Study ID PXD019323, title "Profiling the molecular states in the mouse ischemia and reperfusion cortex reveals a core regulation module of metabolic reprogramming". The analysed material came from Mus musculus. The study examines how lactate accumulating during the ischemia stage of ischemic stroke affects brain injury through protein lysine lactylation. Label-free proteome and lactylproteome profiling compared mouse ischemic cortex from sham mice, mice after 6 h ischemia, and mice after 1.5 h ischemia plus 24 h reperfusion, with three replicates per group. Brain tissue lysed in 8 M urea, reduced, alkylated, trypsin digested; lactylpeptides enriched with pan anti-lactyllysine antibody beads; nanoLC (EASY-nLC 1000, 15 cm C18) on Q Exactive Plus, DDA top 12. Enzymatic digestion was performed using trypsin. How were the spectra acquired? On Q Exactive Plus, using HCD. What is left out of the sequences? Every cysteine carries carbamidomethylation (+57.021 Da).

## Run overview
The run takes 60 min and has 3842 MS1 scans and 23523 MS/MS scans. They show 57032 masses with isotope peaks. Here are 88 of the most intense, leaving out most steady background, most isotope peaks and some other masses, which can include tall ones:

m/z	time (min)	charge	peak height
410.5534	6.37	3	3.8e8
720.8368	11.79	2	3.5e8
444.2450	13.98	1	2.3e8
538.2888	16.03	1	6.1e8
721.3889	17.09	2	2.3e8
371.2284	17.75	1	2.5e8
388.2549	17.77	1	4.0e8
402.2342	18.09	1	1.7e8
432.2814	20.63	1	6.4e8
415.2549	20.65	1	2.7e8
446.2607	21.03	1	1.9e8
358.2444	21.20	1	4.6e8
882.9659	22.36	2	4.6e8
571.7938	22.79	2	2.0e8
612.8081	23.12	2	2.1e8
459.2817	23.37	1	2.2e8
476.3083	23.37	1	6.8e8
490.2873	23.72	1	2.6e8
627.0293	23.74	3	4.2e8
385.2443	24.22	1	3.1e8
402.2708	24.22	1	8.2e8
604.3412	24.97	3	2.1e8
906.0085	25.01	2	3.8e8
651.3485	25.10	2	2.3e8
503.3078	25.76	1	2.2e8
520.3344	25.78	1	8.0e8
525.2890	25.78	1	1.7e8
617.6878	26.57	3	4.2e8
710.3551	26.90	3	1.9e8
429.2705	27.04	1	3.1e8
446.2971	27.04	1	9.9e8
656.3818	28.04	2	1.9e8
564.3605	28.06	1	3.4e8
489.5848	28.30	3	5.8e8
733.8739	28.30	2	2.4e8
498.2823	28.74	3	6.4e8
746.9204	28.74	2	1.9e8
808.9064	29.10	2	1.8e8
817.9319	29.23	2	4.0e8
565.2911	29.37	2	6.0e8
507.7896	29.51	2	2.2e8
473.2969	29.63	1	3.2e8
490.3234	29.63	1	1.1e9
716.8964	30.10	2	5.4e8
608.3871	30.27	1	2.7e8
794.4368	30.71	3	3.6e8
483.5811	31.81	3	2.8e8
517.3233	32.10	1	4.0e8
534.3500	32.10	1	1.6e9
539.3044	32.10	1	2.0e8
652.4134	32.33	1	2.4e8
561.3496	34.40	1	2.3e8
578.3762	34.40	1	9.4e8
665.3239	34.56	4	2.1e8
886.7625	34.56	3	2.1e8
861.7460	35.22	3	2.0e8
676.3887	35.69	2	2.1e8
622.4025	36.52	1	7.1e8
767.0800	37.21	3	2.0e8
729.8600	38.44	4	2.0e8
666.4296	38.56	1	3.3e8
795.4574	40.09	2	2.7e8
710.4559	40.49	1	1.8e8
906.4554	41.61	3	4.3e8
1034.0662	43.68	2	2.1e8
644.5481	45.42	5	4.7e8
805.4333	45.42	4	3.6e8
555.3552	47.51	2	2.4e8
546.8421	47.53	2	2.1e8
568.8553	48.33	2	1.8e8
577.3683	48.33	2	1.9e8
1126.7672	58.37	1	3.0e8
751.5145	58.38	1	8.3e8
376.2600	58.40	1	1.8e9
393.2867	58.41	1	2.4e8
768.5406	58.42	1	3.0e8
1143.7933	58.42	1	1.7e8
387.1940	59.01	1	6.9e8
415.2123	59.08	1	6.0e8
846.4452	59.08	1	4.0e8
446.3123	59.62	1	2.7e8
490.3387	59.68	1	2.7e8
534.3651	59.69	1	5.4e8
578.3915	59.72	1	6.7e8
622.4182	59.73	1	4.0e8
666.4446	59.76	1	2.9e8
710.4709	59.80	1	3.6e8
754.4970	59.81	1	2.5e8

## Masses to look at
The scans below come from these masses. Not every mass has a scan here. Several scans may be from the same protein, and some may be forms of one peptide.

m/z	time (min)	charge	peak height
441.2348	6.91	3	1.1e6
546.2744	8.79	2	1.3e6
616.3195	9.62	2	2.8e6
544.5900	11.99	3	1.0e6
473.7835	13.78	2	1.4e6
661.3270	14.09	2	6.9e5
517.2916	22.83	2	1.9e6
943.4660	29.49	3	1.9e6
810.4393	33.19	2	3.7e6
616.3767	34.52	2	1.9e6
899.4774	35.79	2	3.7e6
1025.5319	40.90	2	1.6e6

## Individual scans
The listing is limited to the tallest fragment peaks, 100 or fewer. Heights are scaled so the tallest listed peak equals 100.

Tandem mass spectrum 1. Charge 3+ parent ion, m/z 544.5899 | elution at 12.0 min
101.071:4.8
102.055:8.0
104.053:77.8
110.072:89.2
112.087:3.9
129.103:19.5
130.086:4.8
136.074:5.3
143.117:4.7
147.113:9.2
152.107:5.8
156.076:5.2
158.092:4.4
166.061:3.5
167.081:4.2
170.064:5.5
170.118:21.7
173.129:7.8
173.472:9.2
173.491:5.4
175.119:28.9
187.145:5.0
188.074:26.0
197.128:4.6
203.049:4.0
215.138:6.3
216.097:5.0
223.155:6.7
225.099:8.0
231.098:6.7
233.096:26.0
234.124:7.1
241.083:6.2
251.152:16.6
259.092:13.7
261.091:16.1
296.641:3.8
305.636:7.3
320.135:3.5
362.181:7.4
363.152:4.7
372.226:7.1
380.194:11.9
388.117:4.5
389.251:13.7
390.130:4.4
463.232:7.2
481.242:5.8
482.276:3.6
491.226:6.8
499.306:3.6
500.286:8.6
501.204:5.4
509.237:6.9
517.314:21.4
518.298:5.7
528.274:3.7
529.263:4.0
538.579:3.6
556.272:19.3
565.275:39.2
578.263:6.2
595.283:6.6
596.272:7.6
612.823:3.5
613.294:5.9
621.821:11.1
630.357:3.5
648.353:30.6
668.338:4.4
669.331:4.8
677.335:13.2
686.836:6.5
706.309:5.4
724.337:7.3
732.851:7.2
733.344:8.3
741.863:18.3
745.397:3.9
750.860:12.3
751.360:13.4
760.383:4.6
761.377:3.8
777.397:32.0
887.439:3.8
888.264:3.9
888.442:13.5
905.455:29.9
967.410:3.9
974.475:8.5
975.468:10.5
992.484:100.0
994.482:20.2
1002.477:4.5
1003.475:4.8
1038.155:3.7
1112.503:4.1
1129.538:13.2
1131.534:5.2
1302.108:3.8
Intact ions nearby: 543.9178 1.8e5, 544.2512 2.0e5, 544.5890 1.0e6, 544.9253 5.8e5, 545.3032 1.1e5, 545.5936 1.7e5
Hits:
1. MEELHSQEMQK[+86.0368]R, probability 90%
Explained peaks: 101.07 -> immonium Q, 102.06 -> immonium E, 104.05 -> immonium M, 110.07 -> immonium H, 112.09 -> immonium R-NH3, 158.09 -> y1-NH3, 175.12 -> y1, 216.10 -> int. SQ, 223.16 -> int. LH-CO, 225.10 -> int. HS, 231.10 -> int. EE-CO, 233.10 -> a2, 241.08 -> int. EE-H2O, 251.15 -> int. LH, 259.09 -> int. EE, 261.09 -> b2, 372.23 -> y2-NH3, 380.19 -> y5-H2O^2+, 389.25 -> y2, 390.13 -> b3, 500.29 -> y3-NH3, 509.24 -> int. EELH, 517.31 -> y3, 538.58 -> parent-H2O^3+, 556.27 -> y8-H2O^2+, 565.28 -> y8^2+, 613.29 -> y9-NH3^2+, 621.82 -> y9^2+, 648.35 -> y4, 677.34 -> y10-H2O^2+, 741.86 -> y11-H2O^2+, 750.86 -> y11^2+, 751.36 -> y11^2+ isotope, 777.40 -> y5, 887.44 -> y6-H2O, 905.46 -> y6, 974.48 -> y7-H2O, 975.47 -> y7-NH3, 992.48 -> y7, 1112.50 -> y8-NH3, 1129.54 -> y8

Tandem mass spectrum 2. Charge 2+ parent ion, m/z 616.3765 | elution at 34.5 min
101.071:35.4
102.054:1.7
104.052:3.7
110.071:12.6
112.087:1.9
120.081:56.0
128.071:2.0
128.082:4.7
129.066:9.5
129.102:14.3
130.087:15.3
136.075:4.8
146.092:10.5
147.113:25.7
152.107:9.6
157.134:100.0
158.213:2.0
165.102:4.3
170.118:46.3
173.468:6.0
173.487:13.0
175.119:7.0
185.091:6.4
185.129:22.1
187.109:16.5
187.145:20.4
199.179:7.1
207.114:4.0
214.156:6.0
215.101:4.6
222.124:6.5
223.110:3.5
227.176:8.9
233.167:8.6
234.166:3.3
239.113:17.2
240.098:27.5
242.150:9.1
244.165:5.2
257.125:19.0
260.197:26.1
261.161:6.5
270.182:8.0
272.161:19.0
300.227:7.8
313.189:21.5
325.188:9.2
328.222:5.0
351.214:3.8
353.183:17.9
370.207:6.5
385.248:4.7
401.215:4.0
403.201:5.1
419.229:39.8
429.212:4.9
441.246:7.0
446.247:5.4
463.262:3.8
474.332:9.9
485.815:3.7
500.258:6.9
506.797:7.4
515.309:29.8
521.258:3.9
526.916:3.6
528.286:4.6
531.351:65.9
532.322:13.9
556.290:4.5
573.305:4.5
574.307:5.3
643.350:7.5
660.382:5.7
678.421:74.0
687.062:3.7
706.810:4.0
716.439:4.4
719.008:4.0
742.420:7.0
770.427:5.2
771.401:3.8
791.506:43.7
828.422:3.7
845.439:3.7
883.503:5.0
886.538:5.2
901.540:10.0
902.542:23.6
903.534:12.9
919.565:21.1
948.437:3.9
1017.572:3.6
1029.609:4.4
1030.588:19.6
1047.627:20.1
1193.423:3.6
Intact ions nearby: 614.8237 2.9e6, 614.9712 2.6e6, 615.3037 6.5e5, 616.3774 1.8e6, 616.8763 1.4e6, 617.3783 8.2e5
Hits:
1. AIQQLFGK[+86.0368]IK, probability 90%
Explained peaks: 101.07 -> immonium Q, 120.08 -> immonium F, 129.10 -> y1-H2O, 130.09 -> y1-NH3, 147.11 -> y1, 157.13 -> a2, 185.13 -> b2, 214.16 -> int. IQ-CO, 233.17 -> int. LF-CO, 242.15 -> int. IQ, 244.17 -> int. GK[+86.0368]-CO, 257.13 -> int. QQ, 260.20 -> y2, 261.16 -> int. LF, 272.16 -> int. GK[+86.0368], 300.23 -> int. K[+86.0368]I-CO, 313.19 -> b3, 328.22 -> int. K[+86.0368]I, 385.25 -> int. GK[+86.0368]I, 419.23 -> int. FGK[+86.0368], 441.25 -> b4, 474.33 -> y3, 531.35 -> y4, 678.42 -> y5, 791.51 -> y6, 902.54 -> y7-NH3, 919.57 -> y7, 1030.59 -> y8-NH3, 1047.63 -> y8

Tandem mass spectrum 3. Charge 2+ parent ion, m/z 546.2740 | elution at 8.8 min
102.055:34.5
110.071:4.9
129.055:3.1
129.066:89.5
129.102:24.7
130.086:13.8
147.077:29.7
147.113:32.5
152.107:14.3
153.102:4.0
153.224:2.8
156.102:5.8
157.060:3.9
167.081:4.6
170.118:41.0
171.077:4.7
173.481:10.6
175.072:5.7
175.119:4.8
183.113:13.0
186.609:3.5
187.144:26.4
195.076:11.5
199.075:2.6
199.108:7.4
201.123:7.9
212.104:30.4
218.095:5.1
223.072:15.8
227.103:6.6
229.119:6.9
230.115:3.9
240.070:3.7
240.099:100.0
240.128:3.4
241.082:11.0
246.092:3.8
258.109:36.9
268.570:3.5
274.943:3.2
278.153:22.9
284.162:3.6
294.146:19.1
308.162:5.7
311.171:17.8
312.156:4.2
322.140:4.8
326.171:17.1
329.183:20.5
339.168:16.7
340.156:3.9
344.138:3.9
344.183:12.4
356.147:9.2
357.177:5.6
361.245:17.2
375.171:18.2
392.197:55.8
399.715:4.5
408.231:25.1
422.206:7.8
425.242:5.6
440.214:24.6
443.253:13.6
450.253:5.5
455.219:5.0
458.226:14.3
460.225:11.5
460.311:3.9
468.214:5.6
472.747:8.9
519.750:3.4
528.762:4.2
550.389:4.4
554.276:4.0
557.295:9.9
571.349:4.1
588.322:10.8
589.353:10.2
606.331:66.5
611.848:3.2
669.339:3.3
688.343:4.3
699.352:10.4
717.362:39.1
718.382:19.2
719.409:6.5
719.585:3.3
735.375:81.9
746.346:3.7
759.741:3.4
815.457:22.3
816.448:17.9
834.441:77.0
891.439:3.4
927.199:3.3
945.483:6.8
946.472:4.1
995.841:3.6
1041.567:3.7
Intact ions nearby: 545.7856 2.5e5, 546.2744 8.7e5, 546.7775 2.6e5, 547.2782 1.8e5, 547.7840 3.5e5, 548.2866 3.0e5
Hits:
1. EQVEK[+86.0368]NMK, probability 90%
Explained peaks: 102.06 -> a1, 129.10 -> y1-H2O, 130.09 -> y1-NH3, 147.11 -> y1, 201.12 -> int. VE-CO, 218.10 -> int. NM-CO, 229.12 -> int. VE, 230.12 -> a2, 240.10 -> b2-H2O, 241.08 -> b2-NH3, 246.09 -> int. NM, 258.11 -> b2, 278.15 -> y2, 326.17 -> int. EK[+86.0368]-H2O, 329.18 -> a3, 339.17 -> b3-H2O, 340.16 -> b3-NH3, 344.18 -> int. EK[+86.0368], 357.18 -> b3, 375.17 -> y3-NH3, 392.20 -> y3, 425.24 -> int. VEK[+86.0368]-H2O, 440.21 -> int. EK[+86.0368]N-H2O, 443.25 -> int. VEK[+86.0368], 458.23 -> int. EK[+86.0368]N, 460.23 -> int. K[+86.0368]NM, 468.21 -> b4-H2O, 472.75 -> y7-H2O^2+, 557.30 -> int. VEK[+86.0368]N, 588.32 -> y4-H2O, 606.33 -> y4, 717.36 -> y5-H2O, 735.38 -> y5, 834.44 -> y6, 945.48 -> y7-NH3

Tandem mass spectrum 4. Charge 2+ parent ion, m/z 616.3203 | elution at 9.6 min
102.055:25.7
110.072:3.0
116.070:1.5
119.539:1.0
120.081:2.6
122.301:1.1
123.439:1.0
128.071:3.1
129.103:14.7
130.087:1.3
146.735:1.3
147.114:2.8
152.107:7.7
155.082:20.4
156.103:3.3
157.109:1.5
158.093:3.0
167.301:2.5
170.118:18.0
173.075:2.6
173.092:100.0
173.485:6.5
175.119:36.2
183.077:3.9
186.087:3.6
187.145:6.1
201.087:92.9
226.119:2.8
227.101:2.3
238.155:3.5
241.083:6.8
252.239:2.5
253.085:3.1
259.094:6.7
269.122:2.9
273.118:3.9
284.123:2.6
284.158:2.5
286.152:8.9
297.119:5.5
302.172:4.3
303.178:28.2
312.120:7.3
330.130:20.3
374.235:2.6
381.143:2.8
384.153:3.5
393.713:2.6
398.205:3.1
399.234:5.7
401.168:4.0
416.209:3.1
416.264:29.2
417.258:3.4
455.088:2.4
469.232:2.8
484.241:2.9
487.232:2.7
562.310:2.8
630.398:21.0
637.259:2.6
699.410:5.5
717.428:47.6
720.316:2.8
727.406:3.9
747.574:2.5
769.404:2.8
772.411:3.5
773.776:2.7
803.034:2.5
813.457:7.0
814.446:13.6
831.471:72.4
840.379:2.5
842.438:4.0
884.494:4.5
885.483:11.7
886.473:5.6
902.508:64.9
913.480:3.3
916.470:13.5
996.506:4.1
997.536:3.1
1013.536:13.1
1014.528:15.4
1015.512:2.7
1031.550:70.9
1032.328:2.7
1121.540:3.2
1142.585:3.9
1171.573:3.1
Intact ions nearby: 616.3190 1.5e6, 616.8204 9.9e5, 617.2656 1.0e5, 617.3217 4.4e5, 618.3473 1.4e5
Hits:
1. AEEANSK[+86.0368]LQR, probability 90%
Explained peaks: 102.06 -> immonium E, 157.11 -> y1-H2O, 158.09 -> y1-NH3, 173.09 -> a2, 175.12 -> y1, 183.08 -> b2-H2O, 186.09 -> int. AN, 201.09 -> b2, 241.08 -> int. EE-H2O, 259.09 -> int. EE, 273.12 -> int. ANS, 286.15 -> y2-NH3, 302.17 -> int. SK[+86.0368], 303.18 -> y2, 312.12 -> b3-H2O, 330.13 -> b3, 399.23 -> y3-NH3, 401.17 -> b4, 416.26 -> y3, 630.40 -> y4, 717.43 -> y5, 813.46 -> y6-H2O, 814.45 -> y6-NH3, 831.47 -> y6, 884.49 -> y7-H2O, 885.48 -> y7-NH3, 902.51 -> y7, 1013.54 -> y8-H2O, 1014.53 -> y8-NH3, 1031.55 -> y8, 1142.59 -> y9-H2O

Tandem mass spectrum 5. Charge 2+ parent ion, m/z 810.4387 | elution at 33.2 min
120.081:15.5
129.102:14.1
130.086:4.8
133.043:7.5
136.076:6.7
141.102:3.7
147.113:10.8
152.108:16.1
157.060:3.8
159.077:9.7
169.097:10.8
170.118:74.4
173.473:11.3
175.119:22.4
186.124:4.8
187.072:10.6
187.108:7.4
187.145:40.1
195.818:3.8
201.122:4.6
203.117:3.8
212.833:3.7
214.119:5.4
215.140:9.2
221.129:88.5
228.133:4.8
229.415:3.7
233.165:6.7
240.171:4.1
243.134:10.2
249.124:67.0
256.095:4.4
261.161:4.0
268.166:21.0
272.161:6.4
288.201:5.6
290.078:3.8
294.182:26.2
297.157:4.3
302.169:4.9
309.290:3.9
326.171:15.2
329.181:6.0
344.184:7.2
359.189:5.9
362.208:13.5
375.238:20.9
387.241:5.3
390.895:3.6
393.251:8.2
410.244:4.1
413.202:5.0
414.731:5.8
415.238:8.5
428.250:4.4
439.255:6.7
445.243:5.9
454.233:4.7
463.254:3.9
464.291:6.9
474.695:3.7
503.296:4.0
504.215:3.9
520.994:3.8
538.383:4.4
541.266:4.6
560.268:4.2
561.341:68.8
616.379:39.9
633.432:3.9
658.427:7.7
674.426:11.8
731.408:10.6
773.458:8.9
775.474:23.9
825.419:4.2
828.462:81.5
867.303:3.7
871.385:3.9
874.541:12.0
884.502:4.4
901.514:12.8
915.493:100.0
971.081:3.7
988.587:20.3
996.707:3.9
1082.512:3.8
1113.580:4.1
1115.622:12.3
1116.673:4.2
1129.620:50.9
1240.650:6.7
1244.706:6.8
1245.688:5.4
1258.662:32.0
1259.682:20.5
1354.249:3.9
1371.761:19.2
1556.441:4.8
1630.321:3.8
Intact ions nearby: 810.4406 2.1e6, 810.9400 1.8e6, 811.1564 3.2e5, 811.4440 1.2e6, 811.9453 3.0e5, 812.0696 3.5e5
Hits:
1. TFLEK[+86.0368]SPDLQSLR, probability 90%
Explained peaks: 120.08 -> immonium F, 175.12 -> y1, 201.12 -> int. SL, 215.14 -> int. LE-CO, 221.13 -> a2, 233.17 -> int. FL-CO, 243.13 -> int. LE, 249.12 -> b2, 261.16 -> int. FL, 288.20 -> y2, 302.17 -> int. K[+86.0368]S, 326.17 -> int. PDL, 329.18 -> int. LQS, 344.18 -> int. EK[+86.0368], 362.21 -> b3, 375.24 -> y3, 413.20 -> int. SPDL, 414.73 -> y7^2+, 445.24 -> b7^2+, 454.23 -> int. PDLQ, 503.30 -> y4, 541.27 -> int. PDLQS, 616.38 -> y5, 731.41 -> y6, 828.46 -> y7, 915.49 -> y8, 1129.62 -> y9, 1240.65 -> y10-H2O, 1258.66 -> y10, 1371.76 -> y11

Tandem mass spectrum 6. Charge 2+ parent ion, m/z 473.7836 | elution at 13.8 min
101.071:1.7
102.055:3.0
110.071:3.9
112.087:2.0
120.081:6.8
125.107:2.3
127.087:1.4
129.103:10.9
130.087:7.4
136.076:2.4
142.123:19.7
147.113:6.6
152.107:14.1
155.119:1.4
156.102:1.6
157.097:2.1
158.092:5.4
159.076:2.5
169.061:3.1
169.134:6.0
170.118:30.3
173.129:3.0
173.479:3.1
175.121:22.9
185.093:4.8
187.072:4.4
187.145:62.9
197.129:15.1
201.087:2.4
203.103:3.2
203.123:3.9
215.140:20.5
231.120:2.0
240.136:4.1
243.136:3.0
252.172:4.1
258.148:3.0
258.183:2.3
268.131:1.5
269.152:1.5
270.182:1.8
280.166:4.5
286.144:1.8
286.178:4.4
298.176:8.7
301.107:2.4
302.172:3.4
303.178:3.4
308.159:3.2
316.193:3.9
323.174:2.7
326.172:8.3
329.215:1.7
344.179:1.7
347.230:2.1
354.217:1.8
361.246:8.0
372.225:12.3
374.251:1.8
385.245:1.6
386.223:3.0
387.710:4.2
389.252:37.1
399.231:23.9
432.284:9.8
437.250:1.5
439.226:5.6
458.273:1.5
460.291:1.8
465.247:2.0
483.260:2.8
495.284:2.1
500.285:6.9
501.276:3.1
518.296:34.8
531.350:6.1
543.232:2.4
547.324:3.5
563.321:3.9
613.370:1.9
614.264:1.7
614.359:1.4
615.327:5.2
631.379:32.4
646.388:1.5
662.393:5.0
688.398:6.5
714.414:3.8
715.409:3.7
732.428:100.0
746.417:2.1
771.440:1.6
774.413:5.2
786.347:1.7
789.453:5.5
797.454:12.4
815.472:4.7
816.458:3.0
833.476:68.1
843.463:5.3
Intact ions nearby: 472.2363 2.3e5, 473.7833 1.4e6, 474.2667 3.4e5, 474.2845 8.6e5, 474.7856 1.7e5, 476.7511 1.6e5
Hits:
1. ITTLEK[+86.0368]R, probability 90%
Explained peaks: 102.06 -> immonium E, 112.09 -> immonium R-NH3, 158.09 -> y1-NH3, 175.12 -> y1, 185.09 -> int. TT-H2O, 187.15 -> a2, 197.13 -> b2-H2O, 203.10 -> int. TT, 215.14 -> b2, 243.14 -> int. LE, 298.18 -> b3-H2O, 372.23 -> y2-NH3, 389.25 -> y2, 500.29 -> y3-H2O, 518.30 -> y3, 613.37 -> y4-H2O, 614.36 -> y4-NH3, 631.38 -> y4, 714.41 -> y5-H2O, 715.41 -> y5-NH3, 732.43 -> y5, 815.47 -> y6-H2O, 833.48 -> y6

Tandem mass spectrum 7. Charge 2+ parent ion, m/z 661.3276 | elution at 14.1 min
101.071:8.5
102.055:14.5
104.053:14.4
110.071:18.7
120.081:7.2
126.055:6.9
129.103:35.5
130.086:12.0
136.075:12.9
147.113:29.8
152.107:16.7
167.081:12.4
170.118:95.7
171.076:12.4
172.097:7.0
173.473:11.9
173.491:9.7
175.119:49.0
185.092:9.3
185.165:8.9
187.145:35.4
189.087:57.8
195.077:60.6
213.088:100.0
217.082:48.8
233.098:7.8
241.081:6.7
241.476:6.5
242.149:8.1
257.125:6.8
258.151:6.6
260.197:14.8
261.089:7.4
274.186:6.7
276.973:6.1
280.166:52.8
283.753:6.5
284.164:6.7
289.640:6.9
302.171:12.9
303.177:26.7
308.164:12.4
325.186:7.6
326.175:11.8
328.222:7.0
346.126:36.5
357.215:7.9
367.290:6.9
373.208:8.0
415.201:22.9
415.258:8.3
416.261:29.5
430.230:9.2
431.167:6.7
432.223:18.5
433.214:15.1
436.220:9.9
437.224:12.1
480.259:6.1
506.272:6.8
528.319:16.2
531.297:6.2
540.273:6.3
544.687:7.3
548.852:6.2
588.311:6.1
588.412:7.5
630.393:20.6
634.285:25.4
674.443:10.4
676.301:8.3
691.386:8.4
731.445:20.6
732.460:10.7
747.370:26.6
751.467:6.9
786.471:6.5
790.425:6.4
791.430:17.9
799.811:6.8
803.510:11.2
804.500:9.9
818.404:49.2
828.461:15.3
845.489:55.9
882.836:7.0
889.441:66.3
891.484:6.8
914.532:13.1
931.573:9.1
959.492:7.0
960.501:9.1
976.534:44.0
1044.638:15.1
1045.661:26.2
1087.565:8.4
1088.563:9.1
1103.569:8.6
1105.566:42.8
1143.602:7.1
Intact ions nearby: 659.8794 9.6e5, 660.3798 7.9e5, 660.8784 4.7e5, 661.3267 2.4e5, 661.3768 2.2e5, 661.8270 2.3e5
Hits:
1. SEEMNTK[+86.0368]LQR, probability 90%
Explained peaks: 101.07 -> immonium Q, 102.06 -> immonium E, 104.05 -> immonium M, 175.12 -> y1, 189.09 -> a2, 217.08 -> b2, 303.18 -> y2, 346.13 -> b3, 357.22 -> y5-H2O^2+, 416.26 -> y3, 430.23 -> int. NTK[+86.0368], 480.26 -> y7-NH3^2+, 630.39 -> y4, 731.45 -> y5, 828.46 -> y6-NH3, 845.49 -> y6, 959.49 -> y7-NH3, 976.53 -> y7, 1087.57 -> y8-H2O, 1088.56 -> y8-H2O isotope, 1105.57 -> y8

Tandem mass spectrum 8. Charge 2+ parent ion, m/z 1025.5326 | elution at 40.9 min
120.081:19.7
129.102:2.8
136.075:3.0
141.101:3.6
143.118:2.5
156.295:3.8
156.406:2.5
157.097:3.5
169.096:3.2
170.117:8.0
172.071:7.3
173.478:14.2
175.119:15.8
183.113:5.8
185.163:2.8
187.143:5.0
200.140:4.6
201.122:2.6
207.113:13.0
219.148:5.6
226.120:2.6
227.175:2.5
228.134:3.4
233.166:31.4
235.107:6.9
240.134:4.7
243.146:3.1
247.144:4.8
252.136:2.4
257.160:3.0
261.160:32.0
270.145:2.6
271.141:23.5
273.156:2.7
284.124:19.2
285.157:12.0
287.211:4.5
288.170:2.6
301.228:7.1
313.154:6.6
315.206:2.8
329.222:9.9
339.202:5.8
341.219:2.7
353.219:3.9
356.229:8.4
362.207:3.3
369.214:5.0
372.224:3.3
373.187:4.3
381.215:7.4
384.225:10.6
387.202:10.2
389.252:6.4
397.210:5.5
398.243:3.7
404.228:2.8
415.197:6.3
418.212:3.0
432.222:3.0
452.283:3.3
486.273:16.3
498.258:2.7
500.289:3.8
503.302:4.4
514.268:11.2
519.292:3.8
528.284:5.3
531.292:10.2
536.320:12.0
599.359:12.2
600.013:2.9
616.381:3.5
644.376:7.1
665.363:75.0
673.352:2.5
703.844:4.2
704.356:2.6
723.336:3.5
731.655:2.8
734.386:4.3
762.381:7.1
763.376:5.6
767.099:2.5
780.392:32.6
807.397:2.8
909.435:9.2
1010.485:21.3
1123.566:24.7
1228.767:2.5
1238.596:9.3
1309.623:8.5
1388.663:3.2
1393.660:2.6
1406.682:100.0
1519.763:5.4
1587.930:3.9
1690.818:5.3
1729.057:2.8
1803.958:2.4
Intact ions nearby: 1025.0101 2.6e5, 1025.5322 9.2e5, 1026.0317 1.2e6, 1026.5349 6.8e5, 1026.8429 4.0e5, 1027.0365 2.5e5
Hits:
1. LFVGNLPADITEDEFK[+86.0368]R, probability 90%
Explained peaks: 120.08 -> immonium F, 129.10 -> int. VG-CO, 141.10 -> int. PA-CO, 157.10 -> int. VG, 169.10 -> int. PA, 172.07 -> int. GN, 175.12 -> y1, 200.14 -> int. NL-CO, 219.15 -> int. FV-CO, 228.13 -> int. NL, 233.17 -> a2, 243.15 -> b2-H2O, 247.14 -> int. FV, 261.16 -> b2, 271.14 -> int. VGN, 284.12 -> int. PAD, 285.16 -> int. GNL, 362.21 -> int. FK[+86.0368], 372.22 -> y2-NH3, 384.23 -> int. VGNL, 389.25 -> y2, 397.21 -> int. LPAD, 418.21 -> int. FVGN, 498.26 -> int. PADIT, 514.27 -> b5-NH3, 519.29 -> y3-NH3, 531.29 -> b5, 536.32 -> y3, 616.38 -> a6, 644.38 -> b6, 665.36 -> y4, 703.84 -> y11^2+, 762.38 -> y5-H2O, 780.39 -> y5, 909.44 -> y6, 1010.49 -> y7, 1123.57 -> y8, 1238.60 -> y9, 1309.62 -> y10, 1388.66 -> y11-H2O, 1406.68 -> y11, 1519.76 -> y12, 1690.82 -> y14

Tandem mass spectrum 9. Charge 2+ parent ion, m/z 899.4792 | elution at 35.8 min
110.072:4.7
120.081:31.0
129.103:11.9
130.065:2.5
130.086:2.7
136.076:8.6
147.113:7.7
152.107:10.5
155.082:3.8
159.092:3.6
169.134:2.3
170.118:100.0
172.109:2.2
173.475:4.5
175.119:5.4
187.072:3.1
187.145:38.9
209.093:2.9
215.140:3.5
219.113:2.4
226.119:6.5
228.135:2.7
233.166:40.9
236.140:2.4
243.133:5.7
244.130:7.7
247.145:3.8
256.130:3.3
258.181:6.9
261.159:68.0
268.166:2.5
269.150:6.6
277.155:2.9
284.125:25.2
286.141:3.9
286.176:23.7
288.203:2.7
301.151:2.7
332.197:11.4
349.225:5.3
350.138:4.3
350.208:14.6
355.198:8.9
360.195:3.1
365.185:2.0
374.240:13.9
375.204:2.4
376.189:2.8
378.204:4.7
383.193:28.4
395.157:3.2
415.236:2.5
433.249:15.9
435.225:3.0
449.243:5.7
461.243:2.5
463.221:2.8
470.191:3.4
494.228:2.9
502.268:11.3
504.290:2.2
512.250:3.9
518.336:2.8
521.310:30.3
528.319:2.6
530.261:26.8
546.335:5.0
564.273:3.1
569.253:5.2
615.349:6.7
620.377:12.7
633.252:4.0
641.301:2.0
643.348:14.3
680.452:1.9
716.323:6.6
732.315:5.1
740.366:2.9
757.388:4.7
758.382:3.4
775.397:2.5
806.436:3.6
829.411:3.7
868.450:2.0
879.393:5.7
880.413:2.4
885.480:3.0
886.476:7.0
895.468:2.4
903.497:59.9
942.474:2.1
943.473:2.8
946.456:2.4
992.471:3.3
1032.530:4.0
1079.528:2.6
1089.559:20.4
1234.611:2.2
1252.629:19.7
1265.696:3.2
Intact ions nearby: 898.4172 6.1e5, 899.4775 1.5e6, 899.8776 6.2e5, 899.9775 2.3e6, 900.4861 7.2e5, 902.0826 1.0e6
Hits:
1. LFAK[+86.0368]YGEPGEVFINK, probability 90%
Explained peaks: 120.08 -> immonium F, 129.10 -> y1-H2O, 130.09 -> y1-NH3, 136.08 -> immonium Y, 147.11 -> y1, 233.17 -> a2, 244.13 -> y2-NH3, 261.16 -> b2, 284.13 -> int. GEP, 286.14 -> int. GEV, 332.20 -> b3, 350.14 -> int. YGE, 374.24 -> y3, 375.20 -> int. FIN, 376.19 -> int. EVF, 383.19 -> int. PGEV, 433.25 -> int. FAK[+86.0368], 435.23 -> int. K[+86.0368]YG, 449.24 -> int. AK[+86.0368]Y, 504.29 -> y4-NH3, 518.34 -> a4, 521.31 -> y4, 528.32 -> b4-H2O, 530.26 -> int. PGEVF, 546.34 -> b4, 620.38 -> y5, 643.35 -> int. PGEVFI, 806.44 -> y7, 885.48 -> y8-H2O, 886.48 -> y8-NH3, 895.47 -> b7, 903.50 -> y8, 1032.53 -> y9, 1089.56 -> y10, 1234.61 -> y11-H2O, 1252.63 -> y11

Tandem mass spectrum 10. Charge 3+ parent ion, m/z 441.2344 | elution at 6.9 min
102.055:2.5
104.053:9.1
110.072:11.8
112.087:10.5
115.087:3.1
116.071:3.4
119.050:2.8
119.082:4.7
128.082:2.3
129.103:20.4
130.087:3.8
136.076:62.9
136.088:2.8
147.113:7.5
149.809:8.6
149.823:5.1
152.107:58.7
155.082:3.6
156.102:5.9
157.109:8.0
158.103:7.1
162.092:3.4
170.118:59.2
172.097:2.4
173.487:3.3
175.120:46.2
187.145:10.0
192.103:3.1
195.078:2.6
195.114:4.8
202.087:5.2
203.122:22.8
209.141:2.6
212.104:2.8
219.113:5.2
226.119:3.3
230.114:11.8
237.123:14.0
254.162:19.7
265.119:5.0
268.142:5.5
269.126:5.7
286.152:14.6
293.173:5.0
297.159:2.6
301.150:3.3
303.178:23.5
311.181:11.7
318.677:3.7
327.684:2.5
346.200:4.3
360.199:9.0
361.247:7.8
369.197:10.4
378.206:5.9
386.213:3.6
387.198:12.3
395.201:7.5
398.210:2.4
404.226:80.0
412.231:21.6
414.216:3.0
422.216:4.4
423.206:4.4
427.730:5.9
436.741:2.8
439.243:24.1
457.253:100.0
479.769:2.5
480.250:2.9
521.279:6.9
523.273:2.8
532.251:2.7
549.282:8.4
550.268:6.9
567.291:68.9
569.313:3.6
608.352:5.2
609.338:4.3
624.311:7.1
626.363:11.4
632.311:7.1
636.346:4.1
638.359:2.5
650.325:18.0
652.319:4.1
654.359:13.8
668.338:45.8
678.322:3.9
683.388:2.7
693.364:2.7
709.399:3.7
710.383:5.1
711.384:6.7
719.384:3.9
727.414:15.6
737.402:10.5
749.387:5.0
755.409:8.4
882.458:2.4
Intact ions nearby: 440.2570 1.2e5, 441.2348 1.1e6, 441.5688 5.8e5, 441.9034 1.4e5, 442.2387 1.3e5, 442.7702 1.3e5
Hits:
1. RPGEK[+86.0368]TYTQR, probability 90%
Explained peaks: 102.06 -> immonium E, 112.09 -> immonium R-NH3, 136.08 -> immonium Y, 155.08 -> int. PG, 157.11 -> y1-H2O, 175.12 -> y1, 212.10 -> b4-NH3^2+, 230.11 -> int. TQ, 237.12 -> int. TY-CO, 254.16 -> b2, 265.12 -> int. TY, 286.15 -> y2-NH3, 293.17 -> b3-H2O, 303.18 -> y2, 311.18 -> b3, 318.68 -> b5-H2O^2+, 327.68 -> b5^2+, 369.20 -> b6-H2O^2+, 378.21 -> b6^2+, 386.21 -> y3-H2O, 387.20 -> y3-NH3, 404.23 -> y3, 422.22 -> b4-H2O, 549.28 -> y4-H2O, 550.27 -> y4-NH3, 567.29 -> y4, 626.36 -> a5, 636.35 -> b5-H2O, 650.33 -> y5-H2O, 654.36 -> b5, 668.34 -> y5, 727.41 -> a6, 737.40 -> b6-H2O, 755.41 -> b6

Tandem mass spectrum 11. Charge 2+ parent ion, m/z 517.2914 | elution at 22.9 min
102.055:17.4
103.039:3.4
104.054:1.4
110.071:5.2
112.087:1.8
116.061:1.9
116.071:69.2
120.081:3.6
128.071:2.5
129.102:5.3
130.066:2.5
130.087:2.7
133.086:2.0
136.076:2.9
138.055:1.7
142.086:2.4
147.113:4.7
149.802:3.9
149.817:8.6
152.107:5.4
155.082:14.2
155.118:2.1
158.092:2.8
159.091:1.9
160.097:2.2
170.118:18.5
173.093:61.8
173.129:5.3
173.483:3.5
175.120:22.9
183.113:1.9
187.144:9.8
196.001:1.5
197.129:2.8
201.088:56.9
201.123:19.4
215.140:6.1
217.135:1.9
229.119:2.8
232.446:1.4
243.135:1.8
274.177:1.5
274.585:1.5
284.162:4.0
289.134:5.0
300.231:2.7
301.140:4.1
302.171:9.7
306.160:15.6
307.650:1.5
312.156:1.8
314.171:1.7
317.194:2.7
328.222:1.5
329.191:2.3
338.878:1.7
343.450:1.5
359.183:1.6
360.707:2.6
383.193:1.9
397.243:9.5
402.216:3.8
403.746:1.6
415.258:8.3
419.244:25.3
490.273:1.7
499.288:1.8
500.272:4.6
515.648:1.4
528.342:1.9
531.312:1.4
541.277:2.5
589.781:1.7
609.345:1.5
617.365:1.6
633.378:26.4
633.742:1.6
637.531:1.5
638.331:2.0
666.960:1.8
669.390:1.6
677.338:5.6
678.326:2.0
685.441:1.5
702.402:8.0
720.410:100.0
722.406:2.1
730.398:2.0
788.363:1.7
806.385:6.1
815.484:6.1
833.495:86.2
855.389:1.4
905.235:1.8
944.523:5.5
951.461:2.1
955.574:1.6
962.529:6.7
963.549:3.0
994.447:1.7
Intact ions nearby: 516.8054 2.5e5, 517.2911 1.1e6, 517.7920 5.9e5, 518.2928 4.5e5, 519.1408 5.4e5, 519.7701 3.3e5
Hits:
1. AELSK[+86.0368]IMR, probability 90%
Explained peaks: 102.06 -> immonium E, 104.05 -> immonium M, 112.09 -> immonium R-NH3, 158.09 -> y1-NH3, 173.09 -> a2, 173.13 -> int. LS-CO, 175.12 -> y1, 183.11 -> int. LS-H2O, 201.09 -> b2, 201.12 -> int. LS, 215.14 -> int. EL-CO, 243.14 -> int. EL, 274.18 -> int. SK[+86.0368]-CO, 284.16 -> int. SK[+86.0368]-H2O, 289.13 -> y2-NH3, 300.23 -> int. K[+86.0368]I-CO, 302.17 -> int. SK[+86.0368], 306.16 -> y2, 314.17 -> b3, 317.19 -> y4^2+, 328.22 -> int. K[+86.0368]I, 360.71 -> y5^2+, 383.19 -> b4-H2O, 397.24 -> int. LSK[+86.0368]-H2O, 402.22 -> y3-NH3, 415.26 -> int. LSK[+86.0368], 419.24 -> y3, 528.34 -> int. LSK[+86.0368]I, 633.38 -> y4, 702.40 -> y5-H2O, 720.41 -> y5, 815.48 -> y6-H2O, 833.50 -> y6, 944.52 -> y7-H2O, 962.53 -> y7

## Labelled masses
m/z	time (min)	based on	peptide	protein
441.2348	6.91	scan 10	RPGEK[+86.0368]TYTQR	Sfpq
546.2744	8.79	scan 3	EQVEK[+86.0368]NMK	Sfpq
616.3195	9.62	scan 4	AEEANSK[+86.0368]LQR	Ppfia3
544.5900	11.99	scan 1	MEELHSQEMQK[+86.0368]R	Sfpq
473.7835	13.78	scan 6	ITTLEK[+86.0368]R	Ppfia3 (or a close relative)
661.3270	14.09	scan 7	SEEMNTK[+86.0368]LQR	a variant or close relative of Ppfia3
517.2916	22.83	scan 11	AELSK[+86.0368]IMR	Vps53
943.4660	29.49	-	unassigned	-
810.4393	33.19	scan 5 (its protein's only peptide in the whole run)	TFLEK[+86.0368]SPDLQSLR	Unc13a (or a close relative) (rests on one peptide)
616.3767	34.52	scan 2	AIQQLFGK[+86.0368]IK	Vps53
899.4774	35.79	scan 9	LFAK[+86.0368]YGEPGEVFINK	Sfpq
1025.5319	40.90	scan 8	LFVGNLPADITEDEFK[+86.0368]R	Sfpq

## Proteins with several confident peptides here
- Scans 1, 3, 8, 9 and 10: 5 peptides of Splicing factor, proline- and glutamine-rich (Sfpq, Q8VIJ6). These scans cover residues 279-288, 291-322, 498-505 and 541-552 of its 699 residues.
- Scans 2 and 11: 2 peptides of Vacuolar protein sorting-associated protein 53 homolog (Vps53, Q8CCB4). These scans cover residues 103-112 and 326-333 of its 832 residues.
- Scans 4, 6 and 7: 3 peptides of Liprin-alpha-3 (Ppfia3, P60469) or of its close relatives.